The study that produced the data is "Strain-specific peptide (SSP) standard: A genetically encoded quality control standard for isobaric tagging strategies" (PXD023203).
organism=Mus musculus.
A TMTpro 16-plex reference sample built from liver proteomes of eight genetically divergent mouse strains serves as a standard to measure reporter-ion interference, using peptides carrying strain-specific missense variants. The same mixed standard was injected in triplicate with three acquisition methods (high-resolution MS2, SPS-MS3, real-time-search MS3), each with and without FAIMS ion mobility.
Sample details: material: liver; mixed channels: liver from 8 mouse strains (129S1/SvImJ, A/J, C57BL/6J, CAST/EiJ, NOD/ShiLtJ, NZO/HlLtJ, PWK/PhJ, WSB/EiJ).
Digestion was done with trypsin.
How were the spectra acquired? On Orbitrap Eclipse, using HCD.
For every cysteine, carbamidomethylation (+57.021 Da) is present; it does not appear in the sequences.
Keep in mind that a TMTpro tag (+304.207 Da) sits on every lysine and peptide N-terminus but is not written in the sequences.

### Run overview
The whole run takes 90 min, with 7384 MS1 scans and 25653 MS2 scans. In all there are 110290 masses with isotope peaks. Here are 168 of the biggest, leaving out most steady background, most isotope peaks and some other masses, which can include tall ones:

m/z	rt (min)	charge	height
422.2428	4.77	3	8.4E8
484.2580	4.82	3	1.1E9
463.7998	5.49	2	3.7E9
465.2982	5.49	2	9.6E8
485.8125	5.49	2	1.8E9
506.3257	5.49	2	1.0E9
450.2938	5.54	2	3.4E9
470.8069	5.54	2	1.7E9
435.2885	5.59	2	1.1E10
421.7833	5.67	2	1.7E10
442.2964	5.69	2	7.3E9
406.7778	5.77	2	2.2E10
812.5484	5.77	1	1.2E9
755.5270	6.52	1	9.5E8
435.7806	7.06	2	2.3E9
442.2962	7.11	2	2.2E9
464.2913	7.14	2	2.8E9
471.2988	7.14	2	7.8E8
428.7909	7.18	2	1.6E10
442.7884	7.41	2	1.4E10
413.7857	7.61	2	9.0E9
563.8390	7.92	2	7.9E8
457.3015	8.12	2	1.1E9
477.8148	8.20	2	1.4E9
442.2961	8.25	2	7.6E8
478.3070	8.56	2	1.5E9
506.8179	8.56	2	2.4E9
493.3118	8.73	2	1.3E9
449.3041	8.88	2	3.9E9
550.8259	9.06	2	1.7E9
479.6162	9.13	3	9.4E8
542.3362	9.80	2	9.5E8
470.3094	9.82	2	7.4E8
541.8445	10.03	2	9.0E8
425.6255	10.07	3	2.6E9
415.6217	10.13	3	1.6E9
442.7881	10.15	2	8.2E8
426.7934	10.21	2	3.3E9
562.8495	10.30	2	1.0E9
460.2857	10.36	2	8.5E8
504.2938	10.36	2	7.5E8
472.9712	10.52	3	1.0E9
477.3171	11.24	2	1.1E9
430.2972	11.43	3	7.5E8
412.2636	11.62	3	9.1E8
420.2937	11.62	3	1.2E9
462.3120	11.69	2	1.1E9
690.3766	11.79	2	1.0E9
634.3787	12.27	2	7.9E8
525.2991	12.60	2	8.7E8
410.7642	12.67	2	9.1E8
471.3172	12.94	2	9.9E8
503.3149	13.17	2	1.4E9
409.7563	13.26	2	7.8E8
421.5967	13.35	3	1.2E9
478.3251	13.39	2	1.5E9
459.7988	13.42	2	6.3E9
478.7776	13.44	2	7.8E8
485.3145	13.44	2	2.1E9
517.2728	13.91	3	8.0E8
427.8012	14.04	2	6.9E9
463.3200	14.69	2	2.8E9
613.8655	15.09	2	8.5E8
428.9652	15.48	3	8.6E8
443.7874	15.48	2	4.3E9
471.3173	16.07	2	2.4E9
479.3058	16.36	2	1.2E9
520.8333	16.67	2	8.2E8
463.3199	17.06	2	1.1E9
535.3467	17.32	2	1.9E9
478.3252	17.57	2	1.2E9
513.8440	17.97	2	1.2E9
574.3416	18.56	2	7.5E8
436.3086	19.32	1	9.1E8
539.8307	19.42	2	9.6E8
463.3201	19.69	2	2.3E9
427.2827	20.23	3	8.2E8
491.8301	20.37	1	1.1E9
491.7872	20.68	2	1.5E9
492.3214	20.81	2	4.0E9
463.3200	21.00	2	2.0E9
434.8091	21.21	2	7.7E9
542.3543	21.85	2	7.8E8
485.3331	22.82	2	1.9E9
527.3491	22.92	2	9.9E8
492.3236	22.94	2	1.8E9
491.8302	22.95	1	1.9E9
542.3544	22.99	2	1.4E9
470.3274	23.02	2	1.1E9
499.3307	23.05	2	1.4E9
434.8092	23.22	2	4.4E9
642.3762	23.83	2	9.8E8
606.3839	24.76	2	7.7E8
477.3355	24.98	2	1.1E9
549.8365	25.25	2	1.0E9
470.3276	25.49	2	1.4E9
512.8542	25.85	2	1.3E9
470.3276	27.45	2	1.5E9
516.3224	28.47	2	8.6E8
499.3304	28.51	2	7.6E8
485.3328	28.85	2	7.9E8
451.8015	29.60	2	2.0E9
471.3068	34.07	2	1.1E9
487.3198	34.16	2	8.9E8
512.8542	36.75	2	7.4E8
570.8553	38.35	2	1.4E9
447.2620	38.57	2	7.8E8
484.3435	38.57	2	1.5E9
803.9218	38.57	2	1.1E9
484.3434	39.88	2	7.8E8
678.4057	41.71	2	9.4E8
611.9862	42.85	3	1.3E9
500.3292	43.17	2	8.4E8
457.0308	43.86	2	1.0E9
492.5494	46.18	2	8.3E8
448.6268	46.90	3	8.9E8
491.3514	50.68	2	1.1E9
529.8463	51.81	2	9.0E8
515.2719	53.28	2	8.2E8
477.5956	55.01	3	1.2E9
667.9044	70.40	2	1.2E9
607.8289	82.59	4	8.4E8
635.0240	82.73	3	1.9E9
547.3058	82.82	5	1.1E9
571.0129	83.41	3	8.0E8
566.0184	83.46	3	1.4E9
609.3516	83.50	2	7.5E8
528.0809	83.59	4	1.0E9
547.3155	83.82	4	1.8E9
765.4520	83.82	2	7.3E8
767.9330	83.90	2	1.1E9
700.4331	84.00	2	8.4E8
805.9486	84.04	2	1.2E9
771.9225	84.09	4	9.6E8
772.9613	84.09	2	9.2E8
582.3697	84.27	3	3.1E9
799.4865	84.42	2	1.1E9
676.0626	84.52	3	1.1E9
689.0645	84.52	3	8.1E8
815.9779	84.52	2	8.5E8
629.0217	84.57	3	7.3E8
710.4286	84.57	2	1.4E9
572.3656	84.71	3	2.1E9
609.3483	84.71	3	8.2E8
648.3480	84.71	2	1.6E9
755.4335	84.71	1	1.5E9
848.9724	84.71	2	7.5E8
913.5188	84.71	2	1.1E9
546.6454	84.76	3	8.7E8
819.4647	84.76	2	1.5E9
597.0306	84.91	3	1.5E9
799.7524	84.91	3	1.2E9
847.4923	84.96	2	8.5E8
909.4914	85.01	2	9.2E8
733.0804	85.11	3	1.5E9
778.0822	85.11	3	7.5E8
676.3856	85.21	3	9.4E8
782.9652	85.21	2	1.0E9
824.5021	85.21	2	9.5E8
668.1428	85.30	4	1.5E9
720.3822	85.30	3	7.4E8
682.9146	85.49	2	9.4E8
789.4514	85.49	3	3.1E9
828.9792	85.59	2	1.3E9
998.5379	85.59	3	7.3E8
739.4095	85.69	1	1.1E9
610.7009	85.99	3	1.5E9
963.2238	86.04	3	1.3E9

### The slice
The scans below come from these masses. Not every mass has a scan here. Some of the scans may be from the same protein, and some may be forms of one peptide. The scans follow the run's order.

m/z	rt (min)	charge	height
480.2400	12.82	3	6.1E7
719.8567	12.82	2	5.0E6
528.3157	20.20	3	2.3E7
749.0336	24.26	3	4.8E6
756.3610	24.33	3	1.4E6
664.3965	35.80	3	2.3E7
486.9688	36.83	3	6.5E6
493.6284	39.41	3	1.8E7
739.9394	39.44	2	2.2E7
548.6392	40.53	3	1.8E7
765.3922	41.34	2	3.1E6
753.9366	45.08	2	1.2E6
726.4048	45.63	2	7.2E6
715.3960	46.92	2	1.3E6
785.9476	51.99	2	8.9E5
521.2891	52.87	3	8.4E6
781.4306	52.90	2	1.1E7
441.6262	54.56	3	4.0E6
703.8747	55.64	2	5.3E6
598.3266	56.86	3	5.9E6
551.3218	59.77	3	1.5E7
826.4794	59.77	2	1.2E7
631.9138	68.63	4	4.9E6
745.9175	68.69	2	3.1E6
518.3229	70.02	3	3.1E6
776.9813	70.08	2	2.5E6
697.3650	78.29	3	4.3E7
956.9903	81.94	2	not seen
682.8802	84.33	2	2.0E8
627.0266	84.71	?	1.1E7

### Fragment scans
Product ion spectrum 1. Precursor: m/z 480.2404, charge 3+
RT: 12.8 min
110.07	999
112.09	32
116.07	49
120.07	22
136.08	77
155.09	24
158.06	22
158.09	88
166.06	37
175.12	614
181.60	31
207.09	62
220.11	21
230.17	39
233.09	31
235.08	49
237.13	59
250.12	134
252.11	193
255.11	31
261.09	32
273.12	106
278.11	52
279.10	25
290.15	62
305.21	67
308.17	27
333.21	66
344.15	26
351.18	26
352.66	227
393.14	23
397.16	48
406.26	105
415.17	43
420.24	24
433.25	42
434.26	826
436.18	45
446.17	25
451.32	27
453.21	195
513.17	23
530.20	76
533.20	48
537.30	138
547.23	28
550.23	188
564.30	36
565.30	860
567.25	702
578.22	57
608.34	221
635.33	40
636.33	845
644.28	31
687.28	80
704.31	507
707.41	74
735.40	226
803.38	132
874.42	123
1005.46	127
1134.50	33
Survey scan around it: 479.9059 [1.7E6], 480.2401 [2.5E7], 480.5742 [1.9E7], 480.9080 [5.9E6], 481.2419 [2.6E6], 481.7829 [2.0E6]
Best candidate: EMAVHNYDR, very high, 99%
Identified fragments: Imm-H at 110.07, Imm-R-NH3 at 112.09, Imm-Y at 136.08, y1-NH3 at 158.09, y1 at 175.12, internal VH at 237.13, internal NY-CO at 250.12, internal HN at 252.11, y2-NH3 at 273.12, internal NY at 278.11, internal YD at 279.10, y2 at 290.15, intact tag at 305.21, internal AVH at 308.17, y5-NH3²⁺ at 344.15, internal VHN at 351.18, y5²⁺ at 352.66, internal NYD at 393.14, a1 at 406.26, internal HNY at 415.17, b1 at 434.26, y3-NH3 at 436.18, y3 at 453.21, internal HNYD at 530.20, a2 at 537.30, y4-NH3 at 550.23, b2 at 565.30, y4 at 567.25, a3 at 608.34, b3 at 636.33, y5-NH3 at 687.28, y5 at 704.31, a4 at 707.41, b4 at 735.40, y6 at 803.38, y7 at 874.42, y8 at 1005.46

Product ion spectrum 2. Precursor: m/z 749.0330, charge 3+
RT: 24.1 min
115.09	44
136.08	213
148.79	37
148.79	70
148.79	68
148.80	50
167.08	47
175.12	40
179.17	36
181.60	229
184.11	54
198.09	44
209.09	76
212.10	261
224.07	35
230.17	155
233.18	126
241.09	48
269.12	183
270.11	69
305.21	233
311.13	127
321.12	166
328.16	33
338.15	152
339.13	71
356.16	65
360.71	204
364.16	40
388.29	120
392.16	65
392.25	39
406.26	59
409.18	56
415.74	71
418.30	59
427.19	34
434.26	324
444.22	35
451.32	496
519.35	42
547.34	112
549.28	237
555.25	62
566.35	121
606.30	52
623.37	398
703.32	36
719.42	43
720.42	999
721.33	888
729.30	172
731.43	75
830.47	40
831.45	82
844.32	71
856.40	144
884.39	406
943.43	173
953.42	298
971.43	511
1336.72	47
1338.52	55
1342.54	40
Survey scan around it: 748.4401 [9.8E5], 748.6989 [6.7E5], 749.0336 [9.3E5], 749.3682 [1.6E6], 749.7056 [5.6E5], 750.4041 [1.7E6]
Best candidate: EDGDYSPNGSAQPGDK, very high, 99%
Identified fragments: Imm-Y at 136.08, internal PN-CO at 184.11, internal PN at 212.10, internal PNG at 269.12, internal PGD at 270.11, intact tag at 305.21, internal SPNG at 356.16, y4²⁺ at 360.71, a1 at 406.26, y5-H2O²⁺ at 415.74, internal PNGSA at 427.19, b1 at 434.26, y1 at 451.32, b2 at 549.28, internal PNGSAQ at 555.25, y2 at 566.35, b3 at 606.30, y3 at 623.37, b4-H2O at 703.32, y4 at 720.42, b4 at 721.33, y5-H2O at 830.47, y5-NH3 at 831.45, a5 at 856.40, b5 at 884.39, a6 at 943.43, b6-H2O at 953.42, b6 at 971.43

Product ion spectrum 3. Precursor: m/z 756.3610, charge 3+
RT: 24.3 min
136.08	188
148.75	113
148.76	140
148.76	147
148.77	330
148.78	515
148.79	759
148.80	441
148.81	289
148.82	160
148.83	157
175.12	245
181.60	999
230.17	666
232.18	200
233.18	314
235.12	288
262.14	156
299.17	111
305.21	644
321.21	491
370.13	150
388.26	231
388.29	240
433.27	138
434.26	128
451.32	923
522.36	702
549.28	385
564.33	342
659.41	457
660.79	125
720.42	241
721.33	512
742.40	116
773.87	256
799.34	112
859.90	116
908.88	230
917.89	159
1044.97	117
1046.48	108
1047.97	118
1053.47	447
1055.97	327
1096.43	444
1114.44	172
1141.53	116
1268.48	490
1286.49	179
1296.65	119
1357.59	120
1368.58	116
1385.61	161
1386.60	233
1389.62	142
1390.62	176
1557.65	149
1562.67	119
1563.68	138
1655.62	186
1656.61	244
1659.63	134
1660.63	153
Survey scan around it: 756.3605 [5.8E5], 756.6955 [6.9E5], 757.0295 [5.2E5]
Best candidate: EDGDYSPNGSAQPGDK, carrying a sodium ion in place of a proton (+21.982 Da) at an undetermined site, low, 40%; else something unlisted, low, 60%
Identified fragments: Imm-Y at 136.08, intact tag at 305.21, b1 at 434.26, y1 at 451.32, b2 at 549.28, b4 at 721.33, y4 at 742.40, y12²⁺ at 773.87, y14²⁺ at 859.90, y10 at 1296.65

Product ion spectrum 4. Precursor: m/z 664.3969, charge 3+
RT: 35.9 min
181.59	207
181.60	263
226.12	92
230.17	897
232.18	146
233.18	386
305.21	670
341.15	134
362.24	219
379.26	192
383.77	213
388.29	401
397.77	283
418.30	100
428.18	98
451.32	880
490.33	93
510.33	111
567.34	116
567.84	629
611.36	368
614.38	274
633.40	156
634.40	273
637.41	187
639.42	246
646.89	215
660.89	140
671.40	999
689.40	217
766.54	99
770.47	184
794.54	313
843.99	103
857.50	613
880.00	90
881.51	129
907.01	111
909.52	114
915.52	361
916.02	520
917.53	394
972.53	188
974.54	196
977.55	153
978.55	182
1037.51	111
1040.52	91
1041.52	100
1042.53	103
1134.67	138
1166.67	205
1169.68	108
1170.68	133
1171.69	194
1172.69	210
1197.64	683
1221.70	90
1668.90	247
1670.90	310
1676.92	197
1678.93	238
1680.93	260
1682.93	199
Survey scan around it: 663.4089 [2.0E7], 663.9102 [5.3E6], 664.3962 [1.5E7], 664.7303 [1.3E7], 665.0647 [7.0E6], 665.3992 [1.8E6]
Best candidate: GKPQDSVGYK, very high, 99%
Identified fragments: intact tag at 305.21, internal PQD at 341.15, b1 at 362.24, b2²⁺ at 397.77, internal PQDS at 428.18, y1 at 451.32, b4²⁺ at 510.33, b5²⁺ at 567.84, b6²⁺ at 611.36, y2 at 614.38, b7²⁺ at 660.89, y3 at 671.40, b8²⁺ at 689.40, a2 at 766.54, y4 at 770.47, b2 at 794.54, y5 at 857.50, y6 at 972.53, b5 at 1134.67, y8 at 1197.64, b6 at 1221.70

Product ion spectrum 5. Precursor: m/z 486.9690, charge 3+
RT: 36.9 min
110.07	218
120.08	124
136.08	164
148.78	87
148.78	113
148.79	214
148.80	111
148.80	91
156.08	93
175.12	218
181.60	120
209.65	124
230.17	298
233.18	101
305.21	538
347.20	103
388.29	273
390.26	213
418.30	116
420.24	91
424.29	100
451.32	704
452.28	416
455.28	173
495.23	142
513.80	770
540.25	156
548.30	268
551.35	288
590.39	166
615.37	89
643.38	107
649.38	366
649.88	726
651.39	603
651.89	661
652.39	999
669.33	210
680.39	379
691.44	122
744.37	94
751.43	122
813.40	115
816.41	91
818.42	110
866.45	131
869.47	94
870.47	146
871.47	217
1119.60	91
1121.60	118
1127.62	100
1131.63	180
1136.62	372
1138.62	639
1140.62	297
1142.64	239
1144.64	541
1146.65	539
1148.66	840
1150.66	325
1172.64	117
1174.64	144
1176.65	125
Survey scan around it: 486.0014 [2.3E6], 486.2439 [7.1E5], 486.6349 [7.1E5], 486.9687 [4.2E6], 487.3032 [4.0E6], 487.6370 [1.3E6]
Best candidate: FVEATRK, high, 95%
Identified fragments: Imm-F at 120.08, intact tag at 305.21, y4²⁺ at 390.26, a1 at 424.29, y1 at 451.32, b1 at 452.28, b2 at 551.35, y2-NH3 at 590.39, b3 at 680.39, y3-NH3 at 691.44, b4 at 751.43

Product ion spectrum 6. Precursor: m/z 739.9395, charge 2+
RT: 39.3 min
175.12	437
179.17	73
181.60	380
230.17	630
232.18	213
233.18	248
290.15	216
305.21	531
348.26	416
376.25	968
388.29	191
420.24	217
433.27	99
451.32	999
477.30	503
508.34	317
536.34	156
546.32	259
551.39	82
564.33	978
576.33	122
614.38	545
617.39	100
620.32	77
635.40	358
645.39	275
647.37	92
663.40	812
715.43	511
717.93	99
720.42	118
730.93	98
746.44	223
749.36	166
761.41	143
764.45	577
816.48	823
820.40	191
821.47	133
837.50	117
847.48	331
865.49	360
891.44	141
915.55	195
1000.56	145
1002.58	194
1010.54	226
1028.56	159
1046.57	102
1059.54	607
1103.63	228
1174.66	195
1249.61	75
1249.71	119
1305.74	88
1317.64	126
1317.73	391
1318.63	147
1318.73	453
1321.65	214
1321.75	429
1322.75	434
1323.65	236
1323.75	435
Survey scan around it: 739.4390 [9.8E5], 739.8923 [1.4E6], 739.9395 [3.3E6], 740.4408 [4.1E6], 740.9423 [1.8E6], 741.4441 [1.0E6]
Best candidate: ATSVTTYK, very high, 99%
Identified fragments: intact tag at 305.21, a1 at 348.26, b1 at 376.25, y1 at 451.32, b2 at 477.30, a3 at 536.34, b3-H2O at 546.32, b3 at 564.33, y2 at 614.38, a4 at 635.40, b4-H2O at 645.39, b4 at 663.40, y3 at 715.43, precursor-H2O²⁺ at 730.93, b5-H2O at 746.44, b5 at 764.45, y4 at 816.48, a6 at 837.50, b6-H2O at 847.48, b6 at 865.49, y5 at 915.55, a7 at 1000.56, y6 at 1002.58, b7-H2O at 1010.54, b7 at 1028.56, y7 at 1103.63
Looks chimeric with: DGVANVSIEDR/2 at m/z 739.89, with y1 at 175.12, y2 at 290.15, b3 at 576.33, b4 at 647.37, b5 at 761.41, y10 at 1059.54

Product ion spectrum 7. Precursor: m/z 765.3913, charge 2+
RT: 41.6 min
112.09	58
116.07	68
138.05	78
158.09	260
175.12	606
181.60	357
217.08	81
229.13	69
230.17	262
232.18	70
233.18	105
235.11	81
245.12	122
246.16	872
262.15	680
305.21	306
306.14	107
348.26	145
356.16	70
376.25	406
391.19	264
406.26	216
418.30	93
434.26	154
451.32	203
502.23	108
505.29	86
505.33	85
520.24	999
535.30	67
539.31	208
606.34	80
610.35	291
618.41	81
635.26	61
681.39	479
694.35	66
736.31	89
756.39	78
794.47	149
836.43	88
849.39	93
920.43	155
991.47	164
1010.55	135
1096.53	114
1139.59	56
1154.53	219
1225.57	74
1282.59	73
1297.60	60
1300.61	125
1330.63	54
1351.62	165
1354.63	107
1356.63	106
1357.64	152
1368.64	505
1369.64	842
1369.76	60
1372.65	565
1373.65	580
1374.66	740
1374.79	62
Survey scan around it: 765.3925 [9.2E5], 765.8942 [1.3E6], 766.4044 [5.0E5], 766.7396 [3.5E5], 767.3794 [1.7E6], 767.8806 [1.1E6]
Best candidate: AYAALTDEESR, very high, 99%
Identified fragments: Imm-R-NH3 at 112.09, y1-NH3 at 158.09, y1 at 175.12, internal TD at 217.08, internal YA at 235.11, y2-NH3 at 245.12, y2 at 262.15, intact tag at 305.21, internal YAA at 306.14, a1 at 348.26, b1 at 376.25, y3 at 391.19, y4-H2O at 502.23, y4 at 520.24, b2 at 539.31, b3 at 610.35, y5 at 635.26, b4 at 681.39, y6 at 736.31, precursor-H2O²⁺ at 756.39, b5 at 794.47, y7 at 849.39, y8 at 920.43, y9 at 991.47, b7 at 1010.55, b8 at 1139.59, y10 at 1154.53

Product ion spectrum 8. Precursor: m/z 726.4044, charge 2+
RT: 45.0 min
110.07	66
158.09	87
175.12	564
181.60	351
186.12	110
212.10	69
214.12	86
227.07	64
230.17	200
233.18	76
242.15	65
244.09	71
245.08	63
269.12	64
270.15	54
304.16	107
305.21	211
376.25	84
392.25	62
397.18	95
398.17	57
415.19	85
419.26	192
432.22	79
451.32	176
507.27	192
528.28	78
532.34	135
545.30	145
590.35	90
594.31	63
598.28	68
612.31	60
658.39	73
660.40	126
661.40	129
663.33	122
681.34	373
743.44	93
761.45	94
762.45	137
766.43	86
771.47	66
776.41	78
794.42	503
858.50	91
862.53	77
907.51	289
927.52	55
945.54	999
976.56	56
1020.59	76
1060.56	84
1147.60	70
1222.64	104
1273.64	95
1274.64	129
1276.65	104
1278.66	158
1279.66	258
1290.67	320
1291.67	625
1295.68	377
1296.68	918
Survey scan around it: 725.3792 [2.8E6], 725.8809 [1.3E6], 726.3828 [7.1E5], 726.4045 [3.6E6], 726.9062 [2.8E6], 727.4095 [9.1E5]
Best candidate: SDSSIILQER, very high, 99%
Identified fragments: y1-NH3 at 158.09, y1 at 175.12, y2 at 304.16, intact tag at 305.21, b1 at 392.25, y3-NH3 at 415.19, y3 at 432.22, b2 at 507.27, y4-NH3 at 528.28, y4 at 545.30, b3 at 594.31, y5 at 658.39, b4-H2O at 663.33, b4 at 681.34, a5 at 766.43, y6 at 771.47, b5-H2O at 776.41, b5 at 794.42, y7 at 858.50, b6 at 907.51, y8-H2O at 927.52, y8 at 945.54, b7 at 1020.59, y9 at 1060.56

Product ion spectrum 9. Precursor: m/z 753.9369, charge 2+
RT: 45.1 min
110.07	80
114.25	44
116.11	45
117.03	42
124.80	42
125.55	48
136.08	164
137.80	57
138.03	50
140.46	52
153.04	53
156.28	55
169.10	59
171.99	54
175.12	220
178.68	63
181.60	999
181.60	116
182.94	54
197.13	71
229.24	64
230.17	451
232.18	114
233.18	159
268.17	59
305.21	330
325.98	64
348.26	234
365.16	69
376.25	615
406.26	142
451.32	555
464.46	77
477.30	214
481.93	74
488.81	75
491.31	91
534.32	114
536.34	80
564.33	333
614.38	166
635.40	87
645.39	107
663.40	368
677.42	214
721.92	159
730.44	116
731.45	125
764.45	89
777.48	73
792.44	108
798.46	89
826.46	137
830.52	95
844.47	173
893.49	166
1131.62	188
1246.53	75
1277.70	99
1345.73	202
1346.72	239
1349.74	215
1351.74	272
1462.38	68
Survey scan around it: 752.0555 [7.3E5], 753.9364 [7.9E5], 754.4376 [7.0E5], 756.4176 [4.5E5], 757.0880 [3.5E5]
Best candidate: ATSVT[+27.9949]TYK, low, 50%; else ATSVTT[+27.9949]YK, low, 40%
Localization is not certain.
Identified fragments for the leading candidate: Imm-Y at 136.08, intact tag at 305.21, a1 at 348.26, b1 at 376.25, y1 at 451.32, b2 at 477.30, a3 at 536.34, b3 at 564.33, y2 at 614.38, a4 at 635.40, b4-H2O at 645.39, b4 at 663.40, a5 at 764.45, b5 at 792.44, y4-H2O at 826.46, y4 at 844.47, b6 at 893.49, y7 at 1131.62

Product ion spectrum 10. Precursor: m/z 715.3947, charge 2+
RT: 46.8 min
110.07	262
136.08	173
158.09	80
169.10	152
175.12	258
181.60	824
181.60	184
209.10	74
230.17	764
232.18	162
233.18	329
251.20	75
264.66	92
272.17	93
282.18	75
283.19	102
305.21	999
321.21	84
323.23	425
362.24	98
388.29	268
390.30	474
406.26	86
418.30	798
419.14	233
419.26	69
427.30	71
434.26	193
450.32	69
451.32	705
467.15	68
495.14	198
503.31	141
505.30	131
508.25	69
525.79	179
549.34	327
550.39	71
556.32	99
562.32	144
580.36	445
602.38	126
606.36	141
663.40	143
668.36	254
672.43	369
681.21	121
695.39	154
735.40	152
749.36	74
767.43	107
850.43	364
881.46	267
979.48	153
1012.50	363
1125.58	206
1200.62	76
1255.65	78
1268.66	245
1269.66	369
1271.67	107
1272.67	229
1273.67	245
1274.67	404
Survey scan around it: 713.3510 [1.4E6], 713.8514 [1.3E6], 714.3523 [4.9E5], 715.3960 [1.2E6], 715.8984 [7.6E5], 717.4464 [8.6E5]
Best candidate: LMGEDEK, very high, 99%
Identified fragments: intact tag at 305.21, a1 at 390.30, b1 at 418.30, y1 at 451.32, b2 at 549.34, y2 at 580.36, b3 at 606.36, y3 at 695.39, b4 at 735.40, b5 at 850.43, y5 at 881.46, b6 at 979.48, y6 at 1012.50

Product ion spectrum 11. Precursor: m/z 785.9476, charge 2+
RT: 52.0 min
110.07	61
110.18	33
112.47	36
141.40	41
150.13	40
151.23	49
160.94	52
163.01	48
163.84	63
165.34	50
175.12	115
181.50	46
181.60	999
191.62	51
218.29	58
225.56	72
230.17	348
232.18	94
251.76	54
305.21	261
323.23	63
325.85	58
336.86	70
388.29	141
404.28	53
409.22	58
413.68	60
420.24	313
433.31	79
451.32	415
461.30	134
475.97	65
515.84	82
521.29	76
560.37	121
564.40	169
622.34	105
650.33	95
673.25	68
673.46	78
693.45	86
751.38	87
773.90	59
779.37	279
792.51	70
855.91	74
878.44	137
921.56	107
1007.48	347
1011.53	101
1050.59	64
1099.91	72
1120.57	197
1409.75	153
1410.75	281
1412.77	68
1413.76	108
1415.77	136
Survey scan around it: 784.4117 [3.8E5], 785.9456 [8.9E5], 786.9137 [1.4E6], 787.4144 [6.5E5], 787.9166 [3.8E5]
Best candidate: DTEEVELK, very high, 99%
Identified fragments: intact tag at 305.21, b1 at 420.24, y1-H2O at 433.31, y1 at 451.32, b2 at 521.29, y2 at 564.40, a3 at 622.34, b3 at 650.33, y3 at 693.45, a4 at 751.38, b4 at 779.37, y4 at 792.51, b5 at 878.44, y5 at 921.56, b6 at 1007.48, y6 at 1050.59, b7 at 1120.57

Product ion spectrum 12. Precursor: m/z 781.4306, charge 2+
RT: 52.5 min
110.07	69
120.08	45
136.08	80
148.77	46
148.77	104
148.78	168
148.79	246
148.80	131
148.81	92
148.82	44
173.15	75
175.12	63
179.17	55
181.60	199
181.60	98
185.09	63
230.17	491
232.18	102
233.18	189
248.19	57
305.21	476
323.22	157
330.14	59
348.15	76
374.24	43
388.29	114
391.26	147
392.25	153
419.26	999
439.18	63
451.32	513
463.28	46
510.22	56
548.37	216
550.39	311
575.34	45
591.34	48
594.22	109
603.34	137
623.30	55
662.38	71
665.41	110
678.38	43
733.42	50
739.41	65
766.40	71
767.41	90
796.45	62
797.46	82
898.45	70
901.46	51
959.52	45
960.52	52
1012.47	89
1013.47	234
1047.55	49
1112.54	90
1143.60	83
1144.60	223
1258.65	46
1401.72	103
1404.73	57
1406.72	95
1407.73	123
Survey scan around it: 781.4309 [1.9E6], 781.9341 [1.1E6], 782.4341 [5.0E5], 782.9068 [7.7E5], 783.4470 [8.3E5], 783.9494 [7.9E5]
Best candidate: NPSYMDVK, very high, 99%
Identified fragments: Imm-Y at 136.08, intact tag at 305.21, internal PSY-H2O at 330.14, internal PSY at 348.15, a1 at 391.26, b1 at 419.26, y1 at 451.32, y2 at 550.39, a3 at 575.34, internal PSYMD at 594.22, b3 at 603.34, y3 at 665.41, b4 at 766.40, y4 at 796.45, y5 at 959.52, y5 M+1 at 960.52, b6 at 1012.47, y7 at 1143.60

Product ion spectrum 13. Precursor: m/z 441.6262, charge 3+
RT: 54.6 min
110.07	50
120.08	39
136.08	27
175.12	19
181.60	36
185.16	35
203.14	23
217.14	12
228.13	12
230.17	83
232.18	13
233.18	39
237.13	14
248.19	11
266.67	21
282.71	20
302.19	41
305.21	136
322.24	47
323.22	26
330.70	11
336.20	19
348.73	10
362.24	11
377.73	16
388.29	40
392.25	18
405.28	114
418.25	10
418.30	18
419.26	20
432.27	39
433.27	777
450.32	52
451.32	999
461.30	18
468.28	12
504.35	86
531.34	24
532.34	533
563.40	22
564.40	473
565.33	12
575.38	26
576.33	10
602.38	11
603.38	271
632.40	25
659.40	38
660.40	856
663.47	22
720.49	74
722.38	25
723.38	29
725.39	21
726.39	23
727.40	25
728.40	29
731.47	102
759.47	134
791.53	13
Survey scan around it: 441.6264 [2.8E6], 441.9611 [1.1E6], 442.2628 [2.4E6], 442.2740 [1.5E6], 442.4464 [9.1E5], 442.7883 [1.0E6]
Best candidate: QVAGVIK, very high, 99%
Identified fragments: internal VAG at 228.13, y2²⁺ at 282.71, intact tag at 305.21, a1 at 405.28, b1 at 433.27, y1 at 451.32, a2 at 504.35, b2 at 532.34, y2 at 564.40, a3 at 575.38, b3 at 603.38, a4 at 632.40, b4 at 660.40, y3 at 663.47, y4 at 720.49, a5 at 731.47, b5 at 759.47, y5 at 791.53

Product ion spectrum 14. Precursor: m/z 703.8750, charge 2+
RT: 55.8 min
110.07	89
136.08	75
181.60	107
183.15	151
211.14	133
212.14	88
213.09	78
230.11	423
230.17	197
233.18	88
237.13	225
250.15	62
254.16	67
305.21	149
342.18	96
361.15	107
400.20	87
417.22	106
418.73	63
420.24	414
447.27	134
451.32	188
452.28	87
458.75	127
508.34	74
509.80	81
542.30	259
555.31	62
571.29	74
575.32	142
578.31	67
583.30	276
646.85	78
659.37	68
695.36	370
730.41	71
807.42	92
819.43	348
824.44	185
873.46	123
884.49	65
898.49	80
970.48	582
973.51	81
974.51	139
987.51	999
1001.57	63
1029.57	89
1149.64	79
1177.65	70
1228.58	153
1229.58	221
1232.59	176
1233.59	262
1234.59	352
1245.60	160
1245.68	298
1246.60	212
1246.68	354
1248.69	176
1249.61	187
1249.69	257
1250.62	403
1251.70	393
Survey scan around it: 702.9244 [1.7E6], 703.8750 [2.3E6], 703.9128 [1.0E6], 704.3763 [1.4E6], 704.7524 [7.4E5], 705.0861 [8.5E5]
Best candidate: DYPRPIMPN, very high, 98%
Identified fragments: Imm-Y at 136.08, y2-NH3 at 213.09, y2 at 230.11, intact tag at 305.21, internal PIM at 342.18, y3 at 361.15, internal YPR at 417.22, b4²⁺ at 418.73, b1 at 420.24, b5-NH3²⁺ at 458.75, a2 at 555.31, y5 at 571.29, b2 at 583.30, precursor-NH3²⁺ at 695.36, y7-NH3 at 807.42, b4-NH3 at 819.43, y7 at 824.44, y8-NH3 at 970.48, y8 at 987.51, b6-NH3 at 1029.57

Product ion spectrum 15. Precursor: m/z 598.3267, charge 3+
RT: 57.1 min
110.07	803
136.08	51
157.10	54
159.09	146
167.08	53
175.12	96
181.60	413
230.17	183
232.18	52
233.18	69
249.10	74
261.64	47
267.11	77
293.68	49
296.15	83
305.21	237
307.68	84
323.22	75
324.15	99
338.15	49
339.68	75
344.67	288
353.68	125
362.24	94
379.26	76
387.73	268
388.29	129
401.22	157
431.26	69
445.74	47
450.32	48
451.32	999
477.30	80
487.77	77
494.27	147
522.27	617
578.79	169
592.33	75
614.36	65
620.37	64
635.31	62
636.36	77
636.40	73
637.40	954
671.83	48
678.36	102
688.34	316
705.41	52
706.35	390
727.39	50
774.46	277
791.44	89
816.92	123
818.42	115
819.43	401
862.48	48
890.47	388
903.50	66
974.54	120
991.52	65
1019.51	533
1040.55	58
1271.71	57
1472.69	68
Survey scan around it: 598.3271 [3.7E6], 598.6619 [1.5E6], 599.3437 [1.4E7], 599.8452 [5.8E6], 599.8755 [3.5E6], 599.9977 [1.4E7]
Best candidate: GCPSLAEHWK, very high, 99%
Identified fragments: Imm-H at 110.07, Imm-W at 159.09, internal EH-H2O at 249.10, internal EH at 267.11, internal HW-CO at 296.15, intact tag at 305.21, internal HW at 324.15, internal AEH at 338.15, b1 at 362.24, y3²⁺ at 387.73, y1 at 451.32, y5²⁺ at 487.77, a2 at 494.27, b2 at 522.27, b8²⁺ at 578.79, precursor-H2O³⁺ at 592.33, y2-NH3 at 620.37, internal PSLAEH at 635.31, y8²⁺ at 636.36, y2 at 637.40, b9²⁺ at 671.83, a4 at 678.36, b4-H2O at 688.34, b4 at 706.35, y3 at 774.46, a5 at 791.44, b5 at 819.43, a6 at 862.48, b6 at 890.47, y4 at 903.50, y5 at 974.54, a7 at 991.52, b7 at 1019.51, y8 at 1271.71

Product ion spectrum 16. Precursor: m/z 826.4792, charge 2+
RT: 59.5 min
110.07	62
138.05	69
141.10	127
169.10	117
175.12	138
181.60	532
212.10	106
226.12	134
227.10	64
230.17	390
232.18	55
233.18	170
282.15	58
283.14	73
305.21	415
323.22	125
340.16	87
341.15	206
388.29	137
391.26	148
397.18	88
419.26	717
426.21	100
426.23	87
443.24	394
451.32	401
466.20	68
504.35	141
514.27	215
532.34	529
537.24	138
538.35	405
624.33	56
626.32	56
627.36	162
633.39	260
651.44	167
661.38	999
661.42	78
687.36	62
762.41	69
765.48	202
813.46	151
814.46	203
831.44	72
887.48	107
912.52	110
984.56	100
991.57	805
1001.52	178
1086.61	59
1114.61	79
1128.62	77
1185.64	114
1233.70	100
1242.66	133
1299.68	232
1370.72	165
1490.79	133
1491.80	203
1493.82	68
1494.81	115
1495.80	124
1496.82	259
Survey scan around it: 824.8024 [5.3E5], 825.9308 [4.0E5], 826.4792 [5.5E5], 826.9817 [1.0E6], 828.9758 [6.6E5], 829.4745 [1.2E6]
Best candidate: NLEPENLSK, very high, 99%
Identified fragments: internal EP at 227.10, intact tag at 305.21, internal PEN at 341.15, a1 at 391.26, b1 at 419.26, y1 at 451.32, a2 at 504.35, b2 at 532.34, y2 at 538.35, a3 at 633.39, y3 at 651.44, b3 at 661.38, y4 at 765.48, b5 at 887.48, y6 at 991.57, b6 at 1001.52, a7 at 1086.61, b7 at 1114.61, y8 at 1233.70

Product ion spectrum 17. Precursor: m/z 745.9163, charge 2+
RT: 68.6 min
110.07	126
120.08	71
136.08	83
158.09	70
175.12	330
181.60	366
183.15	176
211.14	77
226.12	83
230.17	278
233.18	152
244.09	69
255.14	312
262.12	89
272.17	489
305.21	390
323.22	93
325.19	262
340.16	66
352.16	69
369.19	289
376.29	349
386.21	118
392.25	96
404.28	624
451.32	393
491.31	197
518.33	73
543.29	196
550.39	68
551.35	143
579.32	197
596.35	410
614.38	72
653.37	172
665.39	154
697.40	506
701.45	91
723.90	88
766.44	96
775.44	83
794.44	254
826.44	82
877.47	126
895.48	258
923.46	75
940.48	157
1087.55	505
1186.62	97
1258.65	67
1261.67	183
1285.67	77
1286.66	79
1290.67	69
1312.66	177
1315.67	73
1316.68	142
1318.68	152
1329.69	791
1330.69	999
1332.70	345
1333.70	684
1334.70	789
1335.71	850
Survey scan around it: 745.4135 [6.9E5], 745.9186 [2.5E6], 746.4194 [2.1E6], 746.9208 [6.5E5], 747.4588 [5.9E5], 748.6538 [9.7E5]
Best candidate: VFNETPINPR, very high, 99%
Identified fragments: Imm-F at 120.08, y1-NH3 at 158.09, y1 at 175.12, y2-NH3 at 255.14, y2 at 272.17, intact tag at 305.21, internal PIN at 325.19, y3-NH3 at 369.19, a1 at 376.29, y3 at 386.21, b1 at 404.28, b2 at 551.35, y5-NH3 at 579.32, y5 at 596.35, b3 at 665.39, y6 at 697.40, a4 at 766.44, b4 at 794.44, y7 at 826.44, b5-H2O at 877.47, b5 at 895.48, y8-NH3 at 923.46, y8 at 940.48, y9 at 1087.55

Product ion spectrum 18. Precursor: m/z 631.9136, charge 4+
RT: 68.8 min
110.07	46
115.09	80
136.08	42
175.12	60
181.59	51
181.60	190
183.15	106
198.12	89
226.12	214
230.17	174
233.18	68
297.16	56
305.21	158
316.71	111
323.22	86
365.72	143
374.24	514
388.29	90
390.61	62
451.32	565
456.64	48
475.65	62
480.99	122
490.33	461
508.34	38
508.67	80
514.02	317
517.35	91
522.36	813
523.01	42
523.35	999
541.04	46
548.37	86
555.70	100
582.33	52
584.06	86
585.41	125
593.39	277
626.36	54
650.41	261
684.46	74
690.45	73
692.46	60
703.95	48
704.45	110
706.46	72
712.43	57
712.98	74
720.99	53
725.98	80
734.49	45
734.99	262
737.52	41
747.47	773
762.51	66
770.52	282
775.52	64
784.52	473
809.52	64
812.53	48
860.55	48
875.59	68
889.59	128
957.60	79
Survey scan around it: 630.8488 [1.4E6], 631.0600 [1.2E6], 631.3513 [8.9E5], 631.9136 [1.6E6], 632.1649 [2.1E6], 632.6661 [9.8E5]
Best candidate: KKPTTVPLPQAK, very high, 99%
Identified fragments: internal PQ-CO at 198.12, internal PQ at 226.12, internal PQA at 297.16, intact tag at 305.21, y4-NH3²⁺ at 365.72, y4²⁺ at 374.24, b2³⁺ at 390.61, y1 at 451.32, b4³⁺ at 456.64, b5³⁺ at 490.33, y2 at 522.36, b6³⁺ at 523.35, b7³⁺ at 555.70, b2²⁺ at 585.41, b8³⁺ at 593.39, y3 at 650.41, b4²⁺ at 684.46, b5-H2O²⁺ at 725.98, b5²⁺ at 734.99, b1 at 737.52, y4 at 747.47, b6-H2O²⁺ at 775.52, b6²⁺ at 784.52, y5 at 860.55, b8²⁺ at 889.59, y6 at 957.60

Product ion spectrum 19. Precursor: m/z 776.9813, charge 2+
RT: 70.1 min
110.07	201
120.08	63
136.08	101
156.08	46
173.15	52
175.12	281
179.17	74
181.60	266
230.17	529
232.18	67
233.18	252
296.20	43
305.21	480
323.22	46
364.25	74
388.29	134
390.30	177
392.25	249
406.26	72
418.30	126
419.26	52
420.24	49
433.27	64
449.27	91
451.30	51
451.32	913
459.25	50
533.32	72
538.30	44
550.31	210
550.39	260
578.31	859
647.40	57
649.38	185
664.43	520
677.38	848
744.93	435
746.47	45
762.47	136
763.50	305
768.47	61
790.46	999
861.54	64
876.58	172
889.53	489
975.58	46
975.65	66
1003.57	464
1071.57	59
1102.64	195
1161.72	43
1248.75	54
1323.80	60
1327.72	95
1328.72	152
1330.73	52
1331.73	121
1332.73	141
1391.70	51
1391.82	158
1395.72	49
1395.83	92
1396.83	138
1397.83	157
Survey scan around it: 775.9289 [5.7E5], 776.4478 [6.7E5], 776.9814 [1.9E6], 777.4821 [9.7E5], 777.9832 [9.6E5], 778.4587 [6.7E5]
Best candidate: SGEVLVNVK, very high, 99%
Identified fragments: intact tag at 305.21, a1 at 364.25, b1 at 392.25, b2 at 449.27, y1 at 451.32, a3 at 550.31, y2 at 550.39, b3 at 578.31, y3-NH3 at 647.40, a4 at 649.38, y3 at 664.43, b4 at 677.38, y4-NH3 at 746.47, a5 at 762.47, y4 at 763.50, precursor-NH3²⁺ at 768.47, b5 at 790.46, a6 at 861.54, y5 at 876.58, b6 at 889.53, a7 at 975.58, y6 at 975.65, b7 at 1003.57, b8 at 1102.64, y8 at 1161.72

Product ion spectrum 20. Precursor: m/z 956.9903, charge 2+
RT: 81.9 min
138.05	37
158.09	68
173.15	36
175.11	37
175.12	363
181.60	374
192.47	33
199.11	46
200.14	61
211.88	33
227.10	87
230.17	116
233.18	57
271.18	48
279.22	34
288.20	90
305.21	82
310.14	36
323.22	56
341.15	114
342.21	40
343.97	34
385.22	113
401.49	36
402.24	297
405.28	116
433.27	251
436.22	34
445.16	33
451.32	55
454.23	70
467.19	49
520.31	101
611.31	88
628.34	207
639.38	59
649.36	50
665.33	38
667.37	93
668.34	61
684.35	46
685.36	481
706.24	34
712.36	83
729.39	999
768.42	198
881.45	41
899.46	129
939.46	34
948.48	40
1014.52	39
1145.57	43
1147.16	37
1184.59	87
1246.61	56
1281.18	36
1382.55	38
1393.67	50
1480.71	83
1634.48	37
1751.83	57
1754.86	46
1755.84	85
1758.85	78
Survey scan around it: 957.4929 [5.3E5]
Best candidate: QSFTMVADTPENLR, very high, 99%
Identified fragments: y1-NH3 at 158.09, y1 at 175.12, internal TP at 199.11, internal PE at 227.10, y2-NH3 at 271.18, y2 at 288.20, intact tag at 305.21, internal PEN at 341.15, y3-NH3 at 385.22, y3 at 402.24, a1 at 405.28, b1 at 433.27, internal PENL at 454.23, internal SFTM at 467.19, b2 at 520.31, y5-NH3 at 611.31, y5 at 628.34, a3 at 639.38, b3-H2O at 649.36, b3 at 667.37, y6-NH3 at 712.36, y6 at 729.39, b4 at 768.42, b5-H2O at 881.45, b5 at 899.46, precursor-NH3²⁺ at 948.48, y9 at 1014.52, y10 at 1145.57, b8 at 1184.59, y11 at 1246.61, y12 at 1393.67, y13 at 1480.71

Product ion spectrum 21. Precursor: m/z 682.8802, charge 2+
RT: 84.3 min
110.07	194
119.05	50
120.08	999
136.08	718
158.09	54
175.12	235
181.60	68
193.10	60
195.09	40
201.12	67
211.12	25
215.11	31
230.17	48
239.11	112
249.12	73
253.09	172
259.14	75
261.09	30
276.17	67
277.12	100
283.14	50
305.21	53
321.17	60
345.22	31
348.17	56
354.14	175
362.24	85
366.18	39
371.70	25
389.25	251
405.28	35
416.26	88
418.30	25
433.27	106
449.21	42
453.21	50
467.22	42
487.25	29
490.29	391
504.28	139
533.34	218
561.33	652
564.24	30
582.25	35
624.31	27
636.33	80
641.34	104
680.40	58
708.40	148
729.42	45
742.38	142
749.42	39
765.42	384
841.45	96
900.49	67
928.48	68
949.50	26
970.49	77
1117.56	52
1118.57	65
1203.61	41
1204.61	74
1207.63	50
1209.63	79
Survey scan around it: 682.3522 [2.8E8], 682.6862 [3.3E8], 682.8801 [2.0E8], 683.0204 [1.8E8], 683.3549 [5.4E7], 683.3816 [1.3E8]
Best candidate: AMEIAEALGR, high, 90%
Identified fragments: y1-NH3 at 158.09, y1 at 175.12, y2-NH3 at 215.11, intact tag at 305.21, y3 at 345.22, y4 at 416.26, b3 at 636.33, y7 at 729.42, b4 at 749.42, b6 at 949.50

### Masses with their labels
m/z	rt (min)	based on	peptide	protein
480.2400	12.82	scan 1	EMAVHNYDR	Mttp
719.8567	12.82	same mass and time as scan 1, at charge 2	EMAVHNYDR	Mttp
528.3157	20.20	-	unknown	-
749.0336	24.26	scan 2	EDGDYSPNGSAQPGDK	Dhtkd1
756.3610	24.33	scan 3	EDGDYSPNGSAQPGDK and a sodium ion in place of a proton (+21.982 Da), position not fixed by the fragments (only a guess)	Dhtkd1, if the peptide is right
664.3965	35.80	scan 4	GKPQDSVGYK	Mttp
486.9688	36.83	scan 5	FVEATRK	Aldh8a1
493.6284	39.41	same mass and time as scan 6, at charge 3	ATSVTTYK	Mttp
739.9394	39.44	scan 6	ATSVTTYK	Mttp
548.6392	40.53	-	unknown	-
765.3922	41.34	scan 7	AYAALTDEESR	Sec63
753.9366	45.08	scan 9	ATSVT[+27.9949]TYK (site uncertain)	Mttp
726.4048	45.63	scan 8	SDSSIILQER	Mttp
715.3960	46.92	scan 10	LMGEDEK	Pfdn2
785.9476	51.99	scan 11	DTEEVELK	Sec63
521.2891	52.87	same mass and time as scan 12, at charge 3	NPSYMDVK	Mttp
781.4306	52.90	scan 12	NPSYMDVK	Mttp
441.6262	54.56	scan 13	QVAGVIK	Mttp
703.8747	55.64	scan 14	DYPRPIMPN	Ugt1a1 (or a close relative)
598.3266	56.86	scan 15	GCPSLAEHWK	Mttp
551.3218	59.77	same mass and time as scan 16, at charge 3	NLEPENLSK	Mttp
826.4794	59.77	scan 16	NLEPENLSK	Mttp
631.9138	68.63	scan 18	KKPTTVPLPQAK	Sec63
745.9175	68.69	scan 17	VFNETPINPR	Copg1
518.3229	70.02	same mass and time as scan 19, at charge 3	SGEVLVNVK	Eif3i
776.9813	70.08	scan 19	SGEVLVNVK	Eif3i
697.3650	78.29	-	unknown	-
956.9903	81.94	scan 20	QSFTMVADTPENLR	Lasp1
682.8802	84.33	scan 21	AMEIAEALGR	Ugt1a1 (or a close relative)
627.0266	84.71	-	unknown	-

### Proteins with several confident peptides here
- Scans 1, 4, 6, 8, 9, 12, 13, 15 and 16: 8 peptides of Microsomal triglyceride transfer protein large subunit (Mttp, O08601). These scans cover residues 49-58, 214-221, 272-278, 300-309, 314-322, 383-392, 550-557 and 598-606 of its 894 residues.
- Scans 7, 11 and 18: 3 peptides of Translocation protein SEC63 homolog (Sec63, Q8VHE0). These scans cover residues 148-158, 534-545 and 675-682 of its 760 residues.
- Scans 14 and 21: 2 peptides of UDP-glucuronosyltransferase 1A1 (Ugt1a1, Q63886). These scans cover residues 265-273 and 321-330 of its 535 residues. Each could also come from a close relative.